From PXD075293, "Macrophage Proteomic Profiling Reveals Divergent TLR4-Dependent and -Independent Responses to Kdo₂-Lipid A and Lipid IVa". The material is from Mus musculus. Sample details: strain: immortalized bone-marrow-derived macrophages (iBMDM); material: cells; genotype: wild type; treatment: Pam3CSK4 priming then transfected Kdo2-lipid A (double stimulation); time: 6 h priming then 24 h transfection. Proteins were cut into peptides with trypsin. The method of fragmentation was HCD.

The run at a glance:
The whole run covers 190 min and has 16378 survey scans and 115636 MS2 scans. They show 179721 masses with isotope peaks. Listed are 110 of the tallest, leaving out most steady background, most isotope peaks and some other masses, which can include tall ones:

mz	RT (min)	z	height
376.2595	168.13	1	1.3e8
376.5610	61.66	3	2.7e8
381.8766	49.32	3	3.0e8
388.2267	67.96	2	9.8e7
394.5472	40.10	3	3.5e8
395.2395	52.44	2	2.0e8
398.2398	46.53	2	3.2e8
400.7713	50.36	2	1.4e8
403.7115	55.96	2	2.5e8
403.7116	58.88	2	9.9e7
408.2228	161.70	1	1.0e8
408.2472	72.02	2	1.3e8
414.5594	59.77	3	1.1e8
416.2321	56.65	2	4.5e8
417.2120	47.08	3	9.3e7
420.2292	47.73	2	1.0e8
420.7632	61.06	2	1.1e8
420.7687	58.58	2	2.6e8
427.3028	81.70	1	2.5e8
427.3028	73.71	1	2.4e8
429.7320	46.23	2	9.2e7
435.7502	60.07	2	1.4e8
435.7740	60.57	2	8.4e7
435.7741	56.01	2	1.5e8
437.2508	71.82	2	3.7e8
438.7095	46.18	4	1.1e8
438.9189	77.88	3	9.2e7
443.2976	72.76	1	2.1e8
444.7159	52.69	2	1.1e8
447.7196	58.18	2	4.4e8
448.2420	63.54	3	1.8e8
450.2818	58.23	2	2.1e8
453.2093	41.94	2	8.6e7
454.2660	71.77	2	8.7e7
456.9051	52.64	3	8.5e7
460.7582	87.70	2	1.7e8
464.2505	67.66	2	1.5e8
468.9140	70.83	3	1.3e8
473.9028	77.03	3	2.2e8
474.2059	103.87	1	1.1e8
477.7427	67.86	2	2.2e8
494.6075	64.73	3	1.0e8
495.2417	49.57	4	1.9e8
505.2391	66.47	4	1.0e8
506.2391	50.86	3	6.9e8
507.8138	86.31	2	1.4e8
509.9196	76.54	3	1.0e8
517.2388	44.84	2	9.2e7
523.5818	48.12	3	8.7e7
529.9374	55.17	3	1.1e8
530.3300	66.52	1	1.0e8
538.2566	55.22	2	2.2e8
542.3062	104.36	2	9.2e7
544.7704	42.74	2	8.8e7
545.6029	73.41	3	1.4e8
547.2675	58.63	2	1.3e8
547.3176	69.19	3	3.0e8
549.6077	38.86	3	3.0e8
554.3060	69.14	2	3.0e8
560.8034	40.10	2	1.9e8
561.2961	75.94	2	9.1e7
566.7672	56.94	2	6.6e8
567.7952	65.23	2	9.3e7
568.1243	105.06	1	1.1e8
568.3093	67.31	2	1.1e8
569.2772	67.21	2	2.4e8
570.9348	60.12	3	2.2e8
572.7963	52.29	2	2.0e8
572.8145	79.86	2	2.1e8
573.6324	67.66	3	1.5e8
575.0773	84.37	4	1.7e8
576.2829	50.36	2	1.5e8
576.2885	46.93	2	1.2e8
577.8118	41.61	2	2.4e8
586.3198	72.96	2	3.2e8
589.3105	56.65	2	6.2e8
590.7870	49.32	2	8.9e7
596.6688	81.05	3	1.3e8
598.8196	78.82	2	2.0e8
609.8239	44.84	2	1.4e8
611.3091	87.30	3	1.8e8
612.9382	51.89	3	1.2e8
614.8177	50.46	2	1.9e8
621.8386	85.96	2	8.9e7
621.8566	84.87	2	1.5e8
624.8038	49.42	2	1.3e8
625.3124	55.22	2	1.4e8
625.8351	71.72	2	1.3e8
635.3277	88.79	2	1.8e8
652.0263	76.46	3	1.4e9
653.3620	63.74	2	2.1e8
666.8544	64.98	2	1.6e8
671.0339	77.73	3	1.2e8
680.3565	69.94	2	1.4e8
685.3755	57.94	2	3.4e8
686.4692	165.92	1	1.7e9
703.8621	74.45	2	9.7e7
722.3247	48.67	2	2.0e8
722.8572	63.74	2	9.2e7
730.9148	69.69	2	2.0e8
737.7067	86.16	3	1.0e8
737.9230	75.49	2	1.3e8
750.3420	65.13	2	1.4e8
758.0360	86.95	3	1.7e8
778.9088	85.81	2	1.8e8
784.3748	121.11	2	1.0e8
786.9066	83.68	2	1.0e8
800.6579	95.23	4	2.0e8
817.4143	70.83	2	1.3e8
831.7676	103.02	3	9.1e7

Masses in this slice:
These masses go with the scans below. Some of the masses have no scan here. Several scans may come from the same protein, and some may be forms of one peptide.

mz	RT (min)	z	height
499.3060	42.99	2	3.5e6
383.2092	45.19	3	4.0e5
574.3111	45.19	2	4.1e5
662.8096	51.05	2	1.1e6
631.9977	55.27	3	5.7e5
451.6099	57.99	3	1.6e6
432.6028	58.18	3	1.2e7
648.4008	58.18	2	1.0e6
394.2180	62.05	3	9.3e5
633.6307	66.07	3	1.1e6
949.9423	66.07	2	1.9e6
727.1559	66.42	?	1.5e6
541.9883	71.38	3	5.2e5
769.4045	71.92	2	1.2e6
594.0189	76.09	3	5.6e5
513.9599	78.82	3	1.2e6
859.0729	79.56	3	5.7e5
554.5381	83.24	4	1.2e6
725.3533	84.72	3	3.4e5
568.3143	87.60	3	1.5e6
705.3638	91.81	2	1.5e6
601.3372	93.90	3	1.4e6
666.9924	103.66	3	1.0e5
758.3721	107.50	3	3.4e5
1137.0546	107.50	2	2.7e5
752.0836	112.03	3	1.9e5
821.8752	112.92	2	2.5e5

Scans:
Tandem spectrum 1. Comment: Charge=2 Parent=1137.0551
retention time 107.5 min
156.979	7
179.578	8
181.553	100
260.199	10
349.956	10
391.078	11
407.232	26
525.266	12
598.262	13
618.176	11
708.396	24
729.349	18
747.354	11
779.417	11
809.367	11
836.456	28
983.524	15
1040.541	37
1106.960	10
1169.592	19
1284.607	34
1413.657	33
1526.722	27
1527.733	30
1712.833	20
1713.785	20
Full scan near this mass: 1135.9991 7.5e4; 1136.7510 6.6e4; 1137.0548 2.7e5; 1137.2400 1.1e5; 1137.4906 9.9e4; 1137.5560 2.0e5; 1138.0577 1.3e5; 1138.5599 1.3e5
Top hit: LSATSTWLEDEGFGATTVM[Oxidation]LK
Est. probability: 99%
Source protein: Hypoxia up-regulated protein 1 (Hyou1, Q9JKR6)
Ions assigned:
260.199  y2
407.232  y3
708.396  y6
836.456  y8
983.524  y9
1040.541  y10
1169.592  y11
1284.607  y12
1413.657  y13
1526.722  y14
1712.833  y15
747.354  b7
729.349  b7-H2O
1527.733  y14 M+1

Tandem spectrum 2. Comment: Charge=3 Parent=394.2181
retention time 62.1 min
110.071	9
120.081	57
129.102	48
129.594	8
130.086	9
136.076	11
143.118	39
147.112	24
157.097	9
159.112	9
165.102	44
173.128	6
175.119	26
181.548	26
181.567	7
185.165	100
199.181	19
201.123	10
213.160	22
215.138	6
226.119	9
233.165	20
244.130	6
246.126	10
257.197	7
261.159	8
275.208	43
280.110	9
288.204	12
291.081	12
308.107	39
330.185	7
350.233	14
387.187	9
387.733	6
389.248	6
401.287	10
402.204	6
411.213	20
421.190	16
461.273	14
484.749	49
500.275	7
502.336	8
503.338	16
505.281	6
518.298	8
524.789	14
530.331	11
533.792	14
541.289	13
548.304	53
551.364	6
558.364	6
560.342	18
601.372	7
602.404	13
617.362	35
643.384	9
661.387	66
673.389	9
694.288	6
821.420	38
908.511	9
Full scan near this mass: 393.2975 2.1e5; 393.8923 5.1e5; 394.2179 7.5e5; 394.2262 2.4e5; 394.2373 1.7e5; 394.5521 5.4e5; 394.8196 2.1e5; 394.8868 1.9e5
Top hit: VIFC[Carbamidomethyl]LSADKK
Est. probability: 99%
Source protein: Destrin (Dstn, Q9R0P5)
Ions assigned:
147.112  y1
275.208  y2
461.273  y4
548.304  y5
661.387  y6
821.420  y7
411.213  y7^2+
484.749  y8^2+
541.289  y9^2+
213.160  b2
129.102  y1-H2O
130.086  y1-NH3
257.197  y2-H2O
129.594  y2-NH3^2+
643.384  y6-H2O
402.204  y7-H2O^2+
185.165  a2
173.128  internal LS-CO
201.123  internal LS
233.165  internal IF-CO
244.130  internal DK
261.159  internal IF
280.110  internal FC[Carbamidomethyl]-CO
308.107  internal FC[Carbamidomethyl]
387.187  internal LSAD
421.190  internal IFC[Carbamidomethyl]
120.081  F immonium

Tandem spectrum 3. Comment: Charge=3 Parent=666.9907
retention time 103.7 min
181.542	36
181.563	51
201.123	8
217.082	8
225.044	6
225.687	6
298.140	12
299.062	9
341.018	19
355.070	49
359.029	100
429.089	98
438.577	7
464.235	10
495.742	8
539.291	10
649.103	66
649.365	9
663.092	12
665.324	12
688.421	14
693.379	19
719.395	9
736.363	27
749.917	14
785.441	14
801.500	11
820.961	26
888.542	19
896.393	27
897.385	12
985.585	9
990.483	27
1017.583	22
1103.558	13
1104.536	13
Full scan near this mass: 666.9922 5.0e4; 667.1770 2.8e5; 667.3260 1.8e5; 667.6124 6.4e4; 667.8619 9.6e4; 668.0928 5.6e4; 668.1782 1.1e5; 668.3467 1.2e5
Top hit: VTRVEFEELC[Carbamidomethyl]ADLFDR
Est. probability: 90%
Source protein: Hypoxia up-regulated protein 1 (Hyou1, Q9JKR6)
Ions assigned:
665.324  y5
736.363  y6
896.393  y7
201.123  b2
990.483  b8
495.742  b8^2+
1103.558  b9
Likely interfering peptide: DTVESLITVVEK (2+), giving b2 217.082, y6 688.421, y7 801.500, y8 888.542, y9 1017.583

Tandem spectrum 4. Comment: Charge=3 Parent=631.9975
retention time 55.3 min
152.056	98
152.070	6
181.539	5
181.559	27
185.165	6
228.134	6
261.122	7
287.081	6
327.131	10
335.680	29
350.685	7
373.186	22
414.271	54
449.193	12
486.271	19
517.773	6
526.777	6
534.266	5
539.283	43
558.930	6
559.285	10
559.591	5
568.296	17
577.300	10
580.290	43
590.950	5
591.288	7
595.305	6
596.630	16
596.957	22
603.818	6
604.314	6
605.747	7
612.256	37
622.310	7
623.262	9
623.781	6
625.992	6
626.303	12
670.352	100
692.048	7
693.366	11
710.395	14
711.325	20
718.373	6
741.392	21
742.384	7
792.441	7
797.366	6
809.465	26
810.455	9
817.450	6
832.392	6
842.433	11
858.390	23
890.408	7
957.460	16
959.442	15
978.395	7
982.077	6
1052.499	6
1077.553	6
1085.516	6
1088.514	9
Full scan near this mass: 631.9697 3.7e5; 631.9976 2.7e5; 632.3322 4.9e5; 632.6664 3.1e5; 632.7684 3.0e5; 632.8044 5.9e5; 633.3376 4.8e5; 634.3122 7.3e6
Top hit: unknown

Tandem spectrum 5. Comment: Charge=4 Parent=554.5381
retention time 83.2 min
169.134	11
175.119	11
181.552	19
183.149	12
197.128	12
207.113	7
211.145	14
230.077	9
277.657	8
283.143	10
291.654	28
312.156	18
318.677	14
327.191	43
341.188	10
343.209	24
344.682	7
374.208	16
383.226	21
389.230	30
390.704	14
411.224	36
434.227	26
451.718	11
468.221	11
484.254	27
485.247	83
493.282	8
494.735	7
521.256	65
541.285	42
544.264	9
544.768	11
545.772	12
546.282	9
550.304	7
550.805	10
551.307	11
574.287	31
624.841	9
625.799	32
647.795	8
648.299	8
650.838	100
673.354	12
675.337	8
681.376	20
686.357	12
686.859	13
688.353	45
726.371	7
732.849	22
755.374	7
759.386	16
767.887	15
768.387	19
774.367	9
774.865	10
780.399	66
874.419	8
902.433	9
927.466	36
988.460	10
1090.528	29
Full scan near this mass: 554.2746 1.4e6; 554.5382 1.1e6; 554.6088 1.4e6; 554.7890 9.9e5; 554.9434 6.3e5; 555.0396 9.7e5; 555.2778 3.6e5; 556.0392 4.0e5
Top hit: NKQNPVYAPLYFPEELHR
Est. probability: 99%
Source protein: Heme oxygenase 1 (Hmox1, P14901)
Ions assigned:
175.119  y1
277.657  y4^2+
780.399  y6
390.704  y6^2+
927.466  y7
1090.528  y8
545.772  y8^2+
650.838  y10^2+
434.227  y10^3+
686.357  y11^2+
767.887  y12^2+
485.247  b4
291.654  b5^2+
681.376  b6
341.188  b6^2+
468.221  b4-NH3
283.143  b5-NH3^2+
343.209  a3
169.134  internal PV-CO
183.149  internal PL-CO
197.128  internal PV
211.145  internal PL
374.208  internal PLY
686.859  y11^2+ M+1
768.387  y12^2+ M+1

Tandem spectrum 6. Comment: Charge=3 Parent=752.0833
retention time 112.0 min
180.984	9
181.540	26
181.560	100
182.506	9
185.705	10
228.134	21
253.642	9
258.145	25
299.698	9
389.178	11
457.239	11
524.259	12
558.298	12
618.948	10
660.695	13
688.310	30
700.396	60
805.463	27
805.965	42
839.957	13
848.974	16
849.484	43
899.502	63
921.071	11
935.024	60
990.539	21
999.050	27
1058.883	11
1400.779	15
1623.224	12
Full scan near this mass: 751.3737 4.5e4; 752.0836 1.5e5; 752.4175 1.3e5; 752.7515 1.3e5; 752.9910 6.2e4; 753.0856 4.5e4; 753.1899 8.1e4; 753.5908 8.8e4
Top hit: SAVQATSPIPAHSLAAFGLFLR
Est. probability: 90%
Source protein: Dual E2 ubiquitin-conjugating enzyme/E3 ubiquitin-protein ligase BIRC6 (Birc6, O88738)
Ions assigned:
700.396  y13^2+
805.463  y15^2+
848.974  y16^2+
899.502  y17^2+
935.024  y18^2+
999.050  y19^2+
258.145  b3
457.239  b5
990.539  y19-NH3^2+
228.134  internal VQ
805.965  y15^2+ M+1

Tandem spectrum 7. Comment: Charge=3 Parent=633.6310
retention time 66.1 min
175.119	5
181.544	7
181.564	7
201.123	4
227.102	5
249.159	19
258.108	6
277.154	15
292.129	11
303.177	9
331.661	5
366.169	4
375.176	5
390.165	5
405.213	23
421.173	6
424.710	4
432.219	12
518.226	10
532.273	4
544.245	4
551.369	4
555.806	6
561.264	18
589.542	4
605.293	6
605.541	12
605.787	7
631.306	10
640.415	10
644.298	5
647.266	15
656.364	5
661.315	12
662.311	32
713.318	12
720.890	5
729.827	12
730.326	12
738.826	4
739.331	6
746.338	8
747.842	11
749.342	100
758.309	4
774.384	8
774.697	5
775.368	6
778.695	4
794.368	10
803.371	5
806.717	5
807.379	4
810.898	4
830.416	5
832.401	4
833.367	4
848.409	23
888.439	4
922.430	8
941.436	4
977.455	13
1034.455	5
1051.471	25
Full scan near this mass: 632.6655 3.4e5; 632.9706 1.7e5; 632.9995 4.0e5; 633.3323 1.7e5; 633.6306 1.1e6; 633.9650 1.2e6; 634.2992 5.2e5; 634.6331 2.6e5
Top hit: LYQPEYQEVSTEEQR
Est. probability: 99%
Source protein: Hypoxia up-regulated protein 1 (Hyou1, Q9JKR6)
Ions assigned:
175.119  y1
303.177  y2
432.219  y3
561.264  y4
662.311  y5
331.661  y5^2+
749.342  y6
375.176  y6^2+
848.409  y7
424.710  y7^2+
977.455  y8
747.842  y12^2+
277.154  b2
405.213  b3
631.306  b5
794.368  b6
922.430  b7
1051.471  b8
644.298  y5-H2O
366.169  y6-H2O^2+
738.826  y12-H2O^2+
739.331  y12-NH3^2+
1034.455  b8-NH3
249.159  a2
227.102  internal PE
258.108  internal QE
292.129  internal YQ
390.165  internal PEY
421.173  internal EYQ
518.226  internal YQPE
647.266  internal PEYQE
746.338  internal PEYQEV

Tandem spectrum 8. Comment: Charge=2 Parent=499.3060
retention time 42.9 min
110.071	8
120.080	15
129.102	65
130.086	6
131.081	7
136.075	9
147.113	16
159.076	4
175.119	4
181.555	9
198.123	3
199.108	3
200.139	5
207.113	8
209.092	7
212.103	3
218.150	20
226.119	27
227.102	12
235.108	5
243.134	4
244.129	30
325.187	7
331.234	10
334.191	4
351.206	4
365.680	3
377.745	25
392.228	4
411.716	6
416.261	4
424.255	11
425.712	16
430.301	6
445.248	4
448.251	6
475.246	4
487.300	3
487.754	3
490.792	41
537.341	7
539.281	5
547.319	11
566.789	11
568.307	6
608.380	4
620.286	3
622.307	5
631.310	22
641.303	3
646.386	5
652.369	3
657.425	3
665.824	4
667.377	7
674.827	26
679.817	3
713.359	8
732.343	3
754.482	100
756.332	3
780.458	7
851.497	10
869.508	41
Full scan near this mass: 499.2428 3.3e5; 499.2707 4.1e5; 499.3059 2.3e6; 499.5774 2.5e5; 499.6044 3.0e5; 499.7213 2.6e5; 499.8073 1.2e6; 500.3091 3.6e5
Top hit: TPQGIGLLAK
Est. probability: 60%
Other contenders: anything else, probability 40%
Source protein: Potassium voltage-gated channel subfamily KQT member 3 (Kcnq3, Q8K3F6), if the peptide is right
Ions assigned:
147.113  y1
218.150  y2
331.234  y3
199.108  b2
667.377  b7
780.458  b8
851.497  b9
129.102  y1-H2O
130.086  y1-NH3
200.139  y2-H2O
490.792  prec-NH3^2+

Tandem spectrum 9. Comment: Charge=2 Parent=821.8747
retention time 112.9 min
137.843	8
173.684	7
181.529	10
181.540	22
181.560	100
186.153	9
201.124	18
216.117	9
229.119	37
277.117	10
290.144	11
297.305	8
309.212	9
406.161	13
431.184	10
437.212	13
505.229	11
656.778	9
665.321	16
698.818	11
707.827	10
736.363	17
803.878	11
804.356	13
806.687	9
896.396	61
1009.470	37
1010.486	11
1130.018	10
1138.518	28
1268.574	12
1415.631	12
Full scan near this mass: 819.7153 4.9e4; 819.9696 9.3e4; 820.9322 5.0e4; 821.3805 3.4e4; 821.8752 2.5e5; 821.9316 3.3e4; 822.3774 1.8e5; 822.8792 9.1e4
Against scan 3, this peptide measures about 356.22 Da lighter. Recurring here: scan 3's y5, y6 and y7.
Top hit: VEFEELC[Carbamidomethyl]ADLFDR
Est. probability: 99%
Source protein: Hypoxia up-regulated protein 1 (Hyou1, Q9JKR6)
Ions assigned:
290.144  y2
437.212  y3
665.321  y5
736.363  y6
896.396  y7
1009.470  y8
1138.518  y9
707.827  y11^2+
229.119  b2
505.229  b4
698.818  y11-H2O^2+
201.124  a2
277.117  internal EF
406.161  internal EFE

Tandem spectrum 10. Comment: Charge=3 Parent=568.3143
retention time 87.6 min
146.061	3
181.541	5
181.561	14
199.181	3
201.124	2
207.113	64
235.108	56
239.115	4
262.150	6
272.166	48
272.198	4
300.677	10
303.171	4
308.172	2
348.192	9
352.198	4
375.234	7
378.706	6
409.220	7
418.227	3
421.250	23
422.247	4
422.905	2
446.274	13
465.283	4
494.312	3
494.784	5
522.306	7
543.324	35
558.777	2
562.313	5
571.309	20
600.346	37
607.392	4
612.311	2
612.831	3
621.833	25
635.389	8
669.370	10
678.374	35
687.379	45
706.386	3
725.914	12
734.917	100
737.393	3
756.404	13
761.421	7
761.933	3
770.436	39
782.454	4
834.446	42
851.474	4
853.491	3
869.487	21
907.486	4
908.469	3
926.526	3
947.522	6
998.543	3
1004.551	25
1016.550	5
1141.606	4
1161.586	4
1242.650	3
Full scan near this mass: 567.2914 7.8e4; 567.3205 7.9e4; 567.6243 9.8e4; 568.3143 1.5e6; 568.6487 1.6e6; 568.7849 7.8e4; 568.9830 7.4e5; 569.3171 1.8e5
Top hit: YAILTHGIFSGPAISR
Est. probability: 99%
Source protein: Ribose-phosphate pyrophosphokinase 2 (Prps2, Q9CS42) (or a close relative)
Ions assigned:
262.150  y2
375.234  y3
446.274  y4
543.324  y5
272.166  y5^2+
600.346  y6
300.677  y6^2+
687.379  y7
834.446  y8
947.522  y9
1004.551  y10
1141.606  y11
571.309  y11^2+
1242.650  y12
621.833  y12^2+
678.374  y13^2+
734.917  y14^2+
770.436  y15^2+
235.108  b2
348.192  b3
756.404  b7
378.706  b7^2+
869.487  b8
1016.550  b9
669.370  y7-H2O
612.831  y12-H2O^2+
725.914  y14-H2O^2+
851.474  b8-H2O
998.543  b9-H2O
207.113  a2
201.124  internal IS
239.115  internal TH
308.172  internal HGI
352.198  internal LTH
409.220  internal LTHG
465.283  internal ILTH

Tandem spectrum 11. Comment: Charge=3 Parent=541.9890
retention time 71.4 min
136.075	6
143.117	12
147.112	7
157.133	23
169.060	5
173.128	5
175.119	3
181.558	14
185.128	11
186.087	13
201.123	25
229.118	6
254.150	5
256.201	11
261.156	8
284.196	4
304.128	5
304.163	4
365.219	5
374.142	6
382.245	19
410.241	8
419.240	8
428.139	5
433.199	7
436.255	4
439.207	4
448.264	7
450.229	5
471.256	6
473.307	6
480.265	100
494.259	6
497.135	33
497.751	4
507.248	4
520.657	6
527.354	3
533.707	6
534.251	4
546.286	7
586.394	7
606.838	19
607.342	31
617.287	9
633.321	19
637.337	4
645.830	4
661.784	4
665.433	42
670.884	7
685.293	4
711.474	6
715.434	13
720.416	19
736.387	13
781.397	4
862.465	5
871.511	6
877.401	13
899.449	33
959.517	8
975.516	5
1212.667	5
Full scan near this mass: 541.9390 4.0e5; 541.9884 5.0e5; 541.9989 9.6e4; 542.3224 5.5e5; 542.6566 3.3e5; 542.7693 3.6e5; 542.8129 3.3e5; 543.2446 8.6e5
Top hit: AIVKPGVPM[Oxidation]EIVLNK
Est. probability: 98%
Source protein: Hypoxia up-regulated protein 1 (Hyou1, Q9JKR6)
Ions assigned:
147.112  y1
261.156  y2
473.307  y4
586.394  y5
715.434  y6
862.465  y7
959.517  y8
480.265  y8^2+
1212.667  y11
606.838  y11^2+
670.884  y12^2+
720.416  y13^2+
185.128  b2
284.196  b3
665.433  b7
448.264  y8-CH4SO^2+
471.256  y8-H2O^2+
157.133  a2
256.201  a3
520.657  prec-CH4SO^3+
254.150  internal PGV
382.245  internal VKPG

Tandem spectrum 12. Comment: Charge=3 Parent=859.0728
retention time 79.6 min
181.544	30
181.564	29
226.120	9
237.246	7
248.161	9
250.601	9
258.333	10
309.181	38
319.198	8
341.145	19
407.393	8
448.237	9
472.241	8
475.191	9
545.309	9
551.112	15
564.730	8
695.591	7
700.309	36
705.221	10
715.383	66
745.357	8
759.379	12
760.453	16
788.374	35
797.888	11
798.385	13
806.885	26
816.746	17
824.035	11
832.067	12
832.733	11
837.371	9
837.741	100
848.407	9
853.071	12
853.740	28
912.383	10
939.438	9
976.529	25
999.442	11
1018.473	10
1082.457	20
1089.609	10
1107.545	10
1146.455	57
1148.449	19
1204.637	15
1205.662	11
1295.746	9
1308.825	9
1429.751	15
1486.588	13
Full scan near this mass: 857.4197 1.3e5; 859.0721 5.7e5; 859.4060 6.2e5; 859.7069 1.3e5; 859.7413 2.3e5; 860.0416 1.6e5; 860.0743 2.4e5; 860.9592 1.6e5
Top hit: [Acetyl]-M[Oxidation]ERPQPDSM[Oxidation]PQDLSEALKEATK
Est. probability: 99%
Source protein: Heme oxygenase 1 (Hmox1, P14901)
Ions assigned:
248.161  y2
319.198  y3
448.237  y4
760.453  y7
976.529  y9
1089.609  y10
545.309  y10^2+
1204.637  y11
1429.751  y13
715.383  y13^2+
475.191  b3
700.309  b5
912.383  b7
1146.455  b9
1486.588  b12
1082.457  b9-CH4SO
564.730  b9-H2O^2+
837.741  prec-CH4SO^3+
853.071  prec-H2O^3+
341.145  internal QPD

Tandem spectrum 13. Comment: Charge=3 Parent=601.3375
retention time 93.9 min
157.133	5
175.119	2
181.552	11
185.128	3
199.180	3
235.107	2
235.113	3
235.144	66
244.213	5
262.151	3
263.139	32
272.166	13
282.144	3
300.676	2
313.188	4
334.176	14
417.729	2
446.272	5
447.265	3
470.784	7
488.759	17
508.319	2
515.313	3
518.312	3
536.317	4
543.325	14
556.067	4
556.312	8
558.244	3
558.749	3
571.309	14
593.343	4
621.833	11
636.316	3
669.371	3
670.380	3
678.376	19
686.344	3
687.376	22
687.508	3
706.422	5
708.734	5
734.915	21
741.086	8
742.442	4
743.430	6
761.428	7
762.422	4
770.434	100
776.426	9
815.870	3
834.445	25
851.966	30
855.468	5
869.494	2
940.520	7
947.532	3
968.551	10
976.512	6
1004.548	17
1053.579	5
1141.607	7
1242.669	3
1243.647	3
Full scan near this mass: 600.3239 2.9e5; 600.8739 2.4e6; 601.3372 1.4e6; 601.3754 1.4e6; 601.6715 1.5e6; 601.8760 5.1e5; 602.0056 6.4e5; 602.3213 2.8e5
Compared with scan 10, this peptide measures about 99.07 Da heavier. Recurring here: that scan's y10, y11, y11^2+, y12, y12^2+, y13^2+, y14^2+ and y15^2+. Shifted by that mass: scan 10's b2 to 334.176 (b3 here), b3 to 447.265 (b4 here), b7 to 855.468 (b8 here), b8 to 968.551 (b9 here).
Top hit: VYAILTHGIFSGPAISR
Est. probability: 99%
Source protein: Ribose-phosphate pyrophosphokinase 2 (Prps2, Q9CS42) (or a close relative)
Ions assigned:
175.119  y1
262.151  y2
446.272  y4
543.325  y5
272.166  y5^2+
300.676  y6^2+
687.376  y7
834.445  y8
417.729  y8^2+
947.532  y9
1004.548  y10
1141.607  y11
571.309  y11^2+
1242.669  y12
621.833  y12^2+
678.376  y13^2+
734.915  y14^2+
770.434  y15^2+
851.966  y16^2+
263.139  b2
334.176  b3
447.265  b4
855.468  b8
968.551  b9
669.371  y7-H2O
761.428  y15-H2O^2+
235.144  a2
157.133  internal AI-CO
185.128  internal AI
235.107  internal YA

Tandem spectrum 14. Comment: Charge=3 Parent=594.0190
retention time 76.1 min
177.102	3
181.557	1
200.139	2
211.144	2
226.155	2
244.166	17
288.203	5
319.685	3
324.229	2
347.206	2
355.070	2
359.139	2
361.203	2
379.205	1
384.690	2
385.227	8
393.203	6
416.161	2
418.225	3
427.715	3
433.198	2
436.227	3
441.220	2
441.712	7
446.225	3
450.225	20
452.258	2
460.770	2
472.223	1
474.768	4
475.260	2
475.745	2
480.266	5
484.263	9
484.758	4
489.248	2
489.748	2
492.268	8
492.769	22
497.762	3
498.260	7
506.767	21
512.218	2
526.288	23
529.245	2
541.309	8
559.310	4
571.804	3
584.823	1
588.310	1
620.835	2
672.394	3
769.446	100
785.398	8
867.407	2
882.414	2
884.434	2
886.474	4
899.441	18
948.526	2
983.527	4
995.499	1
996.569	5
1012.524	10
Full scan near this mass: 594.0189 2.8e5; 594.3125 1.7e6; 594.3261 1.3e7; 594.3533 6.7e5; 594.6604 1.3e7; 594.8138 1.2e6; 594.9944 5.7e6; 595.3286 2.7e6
Top hit: [Carbamidomethyl]-VAIVKPGVPM[Oxidation]EIVLNK
Est. probability: 35%
Other contenders: anything else, probability 65%
Source protein: Hypoxia up-regulated protein 1 (Hyou1, Q9JKR6), if the peptide is right
Ions assigned:
480.266  y8^2+
200.139  a2

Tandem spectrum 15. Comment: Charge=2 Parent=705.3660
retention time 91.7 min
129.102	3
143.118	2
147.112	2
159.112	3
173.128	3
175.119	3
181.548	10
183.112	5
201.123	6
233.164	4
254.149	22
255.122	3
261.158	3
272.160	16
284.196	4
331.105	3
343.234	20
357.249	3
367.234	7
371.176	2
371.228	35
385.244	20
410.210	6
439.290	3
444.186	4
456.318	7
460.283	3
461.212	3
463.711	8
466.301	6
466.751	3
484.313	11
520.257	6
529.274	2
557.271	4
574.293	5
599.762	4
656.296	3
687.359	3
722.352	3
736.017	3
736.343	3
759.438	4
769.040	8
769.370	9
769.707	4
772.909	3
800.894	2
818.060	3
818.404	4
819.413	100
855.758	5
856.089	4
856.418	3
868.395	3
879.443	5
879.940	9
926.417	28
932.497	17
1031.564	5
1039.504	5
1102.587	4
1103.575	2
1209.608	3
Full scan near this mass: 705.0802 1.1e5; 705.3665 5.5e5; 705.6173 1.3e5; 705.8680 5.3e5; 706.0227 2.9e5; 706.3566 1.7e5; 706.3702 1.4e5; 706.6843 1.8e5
Top hit: VTAVIP[Oxidation]C[Carbamidomethyl]FPYAR
Est. probability: 20%
Other contenders: VTAVIPC[Carbamidomethyl]FP[Oxidation]YAR, probability 15%; anything else, probability 65%
Positional isomers that this scan does not fully resolve.
Source protein: Ribose-phosphate pyrophosphokinase 2 (Prps2, Q9CS42) (or a close relative), if the peptide is right
Ions assigned for the leading candidate:
175.119  y1
926.417  y7
463.711  y7^2+
1039.504  y8
520.257  y8^2+
1209.608  y10
201.123  b2
272.160  b3
371.228  b4
484.313  b5
183.112  b2-H2O
254.149  b3-H2O
466.301  b5-H2O
173.128  a2
343.234  a4
456.318  a5
284.196  internal AVI
385.244  internal TAVI

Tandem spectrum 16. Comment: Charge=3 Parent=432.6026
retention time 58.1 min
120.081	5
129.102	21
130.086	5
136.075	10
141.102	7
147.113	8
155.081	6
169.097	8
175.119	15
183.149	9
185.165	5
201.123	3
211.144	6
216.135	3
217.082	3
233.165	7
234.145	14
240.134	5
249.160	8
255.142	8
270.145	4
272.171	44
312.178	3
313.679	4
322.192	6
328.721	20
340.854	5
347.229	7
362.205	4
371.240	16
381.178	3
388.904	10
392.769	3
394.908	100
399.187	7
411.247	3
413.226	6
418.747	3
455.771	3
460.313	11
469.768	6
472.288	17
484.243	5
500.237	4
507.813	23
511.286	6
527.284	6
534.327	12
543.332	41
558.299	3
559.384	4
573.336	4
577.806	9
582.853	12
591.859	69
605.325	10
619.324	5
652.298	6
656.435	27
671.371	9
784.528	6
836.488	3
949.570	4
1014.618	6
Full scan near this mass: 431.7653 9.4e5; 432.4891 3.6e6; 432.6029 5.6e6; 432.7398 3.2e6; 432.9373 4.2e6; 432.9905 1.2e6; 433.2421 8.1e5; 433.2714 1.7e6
Top hit: LPATEKPVLLSK
Est. probability: 99%
Source protein: Hypoxia up-regulated protein 1 (Hyou1, Q9JKR6)
Ions assigned:
147.113  y1
234.145  y2
347.229  y3
460.313  y4
559.384  y5
656.435  y6
328.721  y6^2+
784.528  y7
392.769  y7^2+
1014.618  y9
507.813  y9^2+
543.332  y10^2+
591.859  y11^2+
394.908  y11^3+
211.144  b2
836.488  b8
418.747  b8^2+
949.570  b9
129.102  y1-H2O
130.086  y1-NH3
216.135  y2-H2O
534.327  y10-H2O^2+
582.853  y11-H2O^2+
183.149  a2
141.102  internal PA-CO
169.097  internal PA
201.123  internal LS
270.145  internal PAT
399.187  internal PATE
527.284  internal PATEK
Likely interfering peptide: KGEKDIPGLTDTTVPR (4+), giving y1 175.119, y2 272.171, y3 371.240, y4 472.288, y5 573.336, b6 671.371

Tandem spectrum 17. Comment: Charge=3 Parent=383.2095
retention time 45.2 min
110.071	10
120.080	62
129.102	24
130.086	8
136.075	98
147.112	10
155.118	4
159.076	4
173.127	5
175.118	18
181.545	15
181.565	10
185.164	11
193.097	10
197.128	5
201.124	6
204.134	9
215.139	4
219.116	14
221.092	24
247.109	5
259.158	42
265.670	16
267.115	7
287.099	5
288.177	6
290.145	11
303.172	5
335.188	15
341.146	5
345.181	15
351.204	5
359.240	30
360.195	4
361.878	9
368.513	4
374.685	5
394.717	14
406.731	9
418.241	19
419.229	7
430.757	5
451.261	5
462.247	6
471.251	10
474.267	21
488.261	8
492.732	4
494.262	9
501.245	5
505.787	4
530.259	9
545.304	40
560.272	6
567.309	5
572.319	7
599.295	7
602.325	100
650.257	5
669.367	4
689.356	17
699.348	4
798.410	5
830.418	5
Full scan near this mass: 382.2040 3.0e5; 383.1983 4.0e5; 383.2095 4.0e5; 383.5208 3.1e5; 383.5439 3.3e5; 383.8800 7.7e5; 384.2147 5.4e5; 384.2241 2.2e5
Top hit: M[Oxidation]VLVGDVKDR
Est. probability: 99%
Source protein: Ribose-phosphate pyrophosphokinase 2 (Prps2, Q9CS42) (or a close relative)
Ions assigned:
175.118  y1
290.145  y2
418.241  y3
259.158  y4^2+
689.356  y6
345.181  y6^2+
394.717  y7^2+
451.261  y8^2+
247.109  b2
360.195  b3
567.309  b6-CH4SO
219.116  a2
361.878  prec-CH4SO^3+

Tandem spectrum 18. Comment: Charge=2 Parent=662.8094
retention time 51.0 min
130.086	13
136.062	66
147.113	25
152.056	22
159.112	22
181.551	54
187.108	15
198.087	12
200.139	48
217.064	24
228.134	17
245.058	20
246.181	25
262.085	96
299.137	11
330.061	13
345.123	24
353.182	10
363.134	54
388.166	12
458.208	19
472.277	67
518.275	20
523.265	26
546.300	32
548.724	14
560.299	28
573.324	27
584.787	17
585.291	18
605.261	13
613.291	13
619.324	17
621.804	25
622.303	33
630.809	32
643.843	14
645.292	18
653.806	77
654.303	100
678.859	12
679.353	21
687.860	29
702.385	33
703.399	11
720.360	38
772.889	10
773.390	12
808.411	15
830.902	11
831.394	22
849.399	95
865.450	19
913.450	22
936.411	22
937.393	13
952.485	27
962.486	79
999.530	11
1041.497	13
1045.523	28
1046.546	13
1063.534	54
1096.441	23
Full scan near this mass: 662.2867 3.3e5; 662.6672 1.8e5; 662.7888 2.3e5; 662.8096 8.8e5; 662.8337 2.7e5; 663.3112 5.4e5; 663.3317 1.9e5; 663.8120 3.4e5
Top hit: M[Oxidation]NTLEM[Oxidation]TPEVK
Est. probability: 99%
Source protein: Heme oxygenase 1 (Hmox1, P14901)
Ions assigned:
147.113  y1
246.181  y2
472.277  y4
573.324  y5
720.360  y6
849.399  y7
962.486  y8
1063.534  y9
262.085  b2
363.134  b3
605.261  b5
130.086  y1-NH3
831.394  y7-H2O
999.530  y9-CH4SO
1045.523  y9-H2O
523.265  y9-H2O^2+
198.087  b2-CH4SO
245.058  b2-NH3
299.137  b3-CH4SO
345.123  b3-H2O
458.208  b4-H2O
630.809  prec-CH4SO^2+
653.806  prec-H2O^2+
654.303  prec-NH3^2+

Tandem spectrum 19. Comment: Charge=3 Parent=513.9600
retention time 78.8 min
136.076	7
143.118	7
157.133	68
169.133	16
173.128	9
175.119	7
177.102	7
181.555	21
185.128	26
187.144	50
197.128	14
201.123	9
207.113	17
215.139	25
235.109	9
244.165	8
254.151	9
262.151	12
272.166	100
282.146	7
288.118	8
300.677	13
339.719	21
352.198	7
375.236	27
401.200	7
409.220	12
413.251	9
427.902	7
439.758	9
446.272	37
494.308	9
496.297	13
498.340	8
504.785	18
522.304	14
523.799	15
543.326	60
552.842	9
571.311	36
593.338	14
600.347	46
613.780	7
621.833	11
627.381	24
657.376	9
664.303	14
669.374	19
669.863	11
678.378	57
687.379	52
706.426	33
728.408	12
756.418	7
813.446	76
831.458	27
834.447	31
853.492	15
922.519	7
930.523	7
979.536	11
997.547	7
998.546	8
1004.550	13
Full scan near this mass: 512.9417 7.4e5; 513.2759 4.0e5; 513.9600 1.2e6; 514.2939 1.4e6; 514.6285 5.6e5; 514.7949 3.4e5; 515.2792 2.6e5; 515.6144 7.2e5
Against scan 10, this peptide measures about 163.06 Da lighter. Recurring here: scan 10's y6, y6^2+, y7, y8, y10, y11^2+, y12^2+ and y13^2+. Moved by the same mass: scan 10's b3 to 185.128 (b2 here), b7 to 593.338 (b6 here), b8 to 706.426 (b7 here), b9 to 853.492 (b8 here).
Top hit: AILTHGIFSGPAISR
Est. probability: 99%
Source protein: Ribose-phosphate pyrophosphokinase 2 (Prps2, Q9CS42) (or a close relative)
Ions assigned:
175.119  y1
262.151  y2
375.236  y3
446.272  y4
543.326  y5
272.166  y5^2+
600.347  y6
300.677  y6^2+
687.379  y7
834.447  y8
1004.550  y10
571.311  y11^2+
621.833  y12^2+
678.378  y13^2+
185.128  b2
593.338  b6
706.426  b7
853.492  b8
997.547  b10
669.374  y7-H2O
669.863  y13-NH3^2+
922.519  b9-H2O
979.536  b10-H2O
157.133  a2
173.128  internal IS-CO
187.144  internal LT-CO
197.128  internal LT-H2O
201.123  internal IS
207.113  internal FS-CO
215.139  internal LT
235.109  internal FS
352.198  internal LTH
409.220  internal LTHG
998.546  b10 M+1

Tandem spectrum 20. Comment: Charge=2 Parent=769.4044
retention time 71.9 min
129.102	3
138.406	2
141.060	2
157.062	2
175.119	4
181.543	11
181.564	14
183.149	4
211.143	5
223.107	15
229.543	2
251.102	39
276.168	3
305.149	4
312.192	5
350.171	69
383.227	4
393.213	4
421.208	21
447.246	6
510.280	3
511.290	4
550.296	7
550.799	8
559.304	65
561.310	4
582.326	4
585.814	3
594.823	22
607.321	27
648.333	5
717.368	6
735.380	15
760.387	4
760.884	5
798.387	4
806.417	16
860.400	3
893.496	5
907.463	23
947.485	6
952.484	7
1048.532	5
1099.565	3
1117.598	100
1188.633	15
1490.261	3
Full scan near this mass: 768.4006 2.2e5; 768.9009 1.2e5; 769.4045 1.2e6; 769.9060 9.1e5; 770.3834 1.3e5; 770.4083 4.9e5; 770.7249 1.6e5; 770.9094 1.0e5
Top hit: SYVAPLTAQPATYR
Est. probability: 99%
Source protein: RNA-binding protein 14 (Rbm14, Q8C2Q3)
Ions assigned:
175.119  y1
607.321  y5
735.380  y6
806.417  y7
907.463  y8
1117.598  y10
559.304  y10^2+
1188.633  y11
594.823  y11^2+
251.102  b2
350.171  b3
421.208  b4
717.368  y6-H2O
550.296  y10-H2O^2+
585.814  y11-H2O^2+
223.107  a2
393.213  a4
760.884  prec-NH3^2+
183.149  internal PL-CO
211.143  internal PL
312.192  internal PLT
383.227  internal APLT
511.290  internal PLTAQ
550.799  y10-H2O^2+ M+1

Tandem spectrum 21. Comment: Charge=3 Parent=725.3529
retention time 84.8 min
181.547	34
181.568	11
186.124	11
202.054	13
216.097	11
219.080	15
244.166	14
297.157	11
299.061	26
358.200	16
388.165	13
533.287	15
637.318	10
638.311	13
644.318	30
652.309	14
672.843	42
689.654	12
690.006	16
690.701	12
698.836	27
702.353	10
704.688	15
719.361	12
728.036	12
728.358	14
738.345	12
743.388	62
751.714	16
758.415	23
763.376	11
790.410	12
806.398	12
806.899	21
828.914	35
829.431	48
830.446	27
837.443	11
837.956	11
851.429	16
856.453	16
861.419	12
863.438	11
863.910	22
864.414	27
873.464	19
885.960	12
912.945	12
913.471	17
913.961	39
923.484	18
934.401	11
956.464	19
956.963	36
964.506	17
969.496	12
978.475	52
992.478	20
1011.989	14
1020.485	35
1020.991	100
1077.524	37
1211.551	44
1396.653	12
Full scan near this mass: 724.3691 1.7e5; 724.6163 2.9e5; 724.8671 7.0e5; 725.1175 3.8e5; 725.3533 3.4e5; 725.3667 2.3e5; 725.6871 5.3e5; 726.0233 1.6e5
Top hit: AM[Oxidation]EGIFIK[Carbamidomethyl]PGADLSTGHDEL
Est. probability: 40%
Other contenders: anything else, probability 60%
Source protein: Stromal cell-derived factor 2-like protein 1 (Sdf2l1, Q9ESP1), if the peptide is right
Ions assigned:
1211.551  y12
1396.653  y13
698.836  y13^2+
828.914  y15^2+
913.961  y17^2+
978.475  y18^2+
219.080  b2
652.309  b12^2+
969.496  y18-H2O^2+
743.388  b14-H2O^2+
719.361  prec-H2O^3+

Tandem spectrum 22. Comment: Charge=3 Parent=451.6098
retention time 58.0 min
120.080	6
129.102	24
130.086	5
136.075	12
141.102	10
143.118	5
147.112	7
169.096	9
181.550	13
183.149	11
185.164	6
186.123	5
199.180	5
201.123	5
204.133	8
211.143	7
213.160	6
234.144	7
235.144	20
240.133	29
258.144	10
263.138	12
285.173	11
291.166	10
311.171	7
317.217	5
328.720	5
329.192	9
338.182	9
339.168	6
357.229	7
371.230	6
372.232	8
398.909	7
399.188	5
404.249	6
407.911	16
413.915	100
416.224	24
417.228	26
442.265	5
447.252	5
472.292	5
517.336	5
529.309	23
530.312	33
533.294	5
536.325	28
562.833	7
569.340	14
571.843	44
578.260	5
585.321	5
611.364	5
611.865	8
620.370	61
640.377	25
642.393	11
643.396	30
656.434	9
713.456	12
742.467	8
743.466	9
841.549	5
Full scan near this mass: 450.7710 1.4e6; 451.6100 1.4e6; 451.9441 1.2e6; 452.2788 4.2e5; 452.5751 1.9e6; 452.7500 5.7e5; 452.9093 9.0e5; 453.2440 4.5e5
Top hit: no confident match

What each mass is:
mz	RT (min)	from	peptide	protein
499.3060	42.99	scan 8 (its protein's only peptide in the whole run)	TPQGIGLLAK (uncertain)	Kcnq3, if the peptide is right (rests on one peptide)
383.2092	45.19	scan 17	M[Oxidation]VLVGDVKDR	Prps2 (or a close relative)
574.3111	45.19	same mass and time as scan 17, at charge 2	M[Oxidation]VLVGDVKDR	Prps2 (or a close relative)
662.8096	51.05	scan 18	M[Oxidation]NTLEM[Oxidation]TPEVK	Hmox1
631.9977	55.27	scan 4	no label	-
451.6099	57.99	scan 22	no label	-
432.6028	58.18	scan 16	LPATEKPVLLSK	Hyou1
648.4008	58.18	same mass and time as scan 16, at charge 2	LPATEKPVLLSK	Hyou1
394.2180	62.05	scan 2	VIFC[Carbamidomethyl]LSADKK	Dstn
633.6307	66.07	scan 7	LYQPEYQEVSTEEQR	Hyou1
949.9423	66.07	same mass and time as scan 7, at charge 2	LYQPEYQEVSTEEQR	Hyou1
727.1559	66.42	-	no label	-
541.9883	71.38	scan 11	AIVKPGVPM[Oxidation]EIVLNK	Hyou1
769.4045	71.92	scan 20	SYVAPLTAQPATYR	Rbm14
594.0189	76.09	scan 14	[Carbamidomethyl]-VAIVKPGVPM[Oxidation]EIVLNK (only a guess)	Hyou1, if the peptide is right
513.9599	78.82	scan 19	AILTHGIFSGPAISR	Prps2 (or a close relative)
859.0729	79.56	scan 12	[Acetyl]-M[Oxidation]ERPQPDSM[Oxidation]PQDLSEALKEATK	Hmox1
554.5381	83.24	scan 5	NKQNPVYAPLYFPEELHR	Hmox1
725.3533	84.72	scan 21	AM[Oxidation]EGIFIK[Carbamidomethyl]PGADLSTGHDEL (only a guess)	Sdf2l1, if the peptide is right
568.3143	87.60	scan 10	YAILTHGIFSGPAISR	Prps2 (or a close relative)
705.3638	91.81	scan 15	VTAVIP[Oxidation]C[Carbamidomethyl]FPYAR (only a guess)	Prps2 (or a close relative), if the peptide is right
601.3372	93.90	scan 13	VYAILTHGIFSGPAISR	Prps2 (or a close relative)
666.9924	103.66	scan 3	VTRVEFEELC[Carbamidomethyl]ADLFDR	Hyou1
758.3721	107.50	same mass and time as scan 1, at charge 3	LSATSTWLEDEGFGATTVM[Oxidation]LK	Hyou1
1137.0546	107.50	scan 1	LSATSTWLEDEGFGATTVM[Oxidation]LK	Hyou1
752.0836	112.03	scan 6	SAVQATSPIPAHSLAAFGLFLR	Birc6
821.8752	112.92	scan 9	VEFEELC[Carbamidomethyl]ADLFDR	Hyou1

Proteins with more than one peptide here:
- Scans 1, 3, 7, 9, 11 and 16: 6 peptides of Hypoxia up-regulated protein 1 (Hyou1, Q9JKR6). These scans cover residues 48-62, 343-358, 754-768, 775-795 and 878-889 of its 999 residues. Scan 14 may belong here too.
- Scans 5, 12 and 18: 3 peptides of Heme oxygenase 1 (Hmox1, P14901). These scans cover residues 1-22, 68-85 and 186-196 of its 289 residues.
- Scans 10, 13, 17 and 19: 4 peptides of Ribose-phosphate pyrophosphokinase 2 (Prps2, Q9CS42). These scans cover residues 205-214 and 244-260 of its 318 residues. Each could also come from a close relative. Scan 15 may belong here too.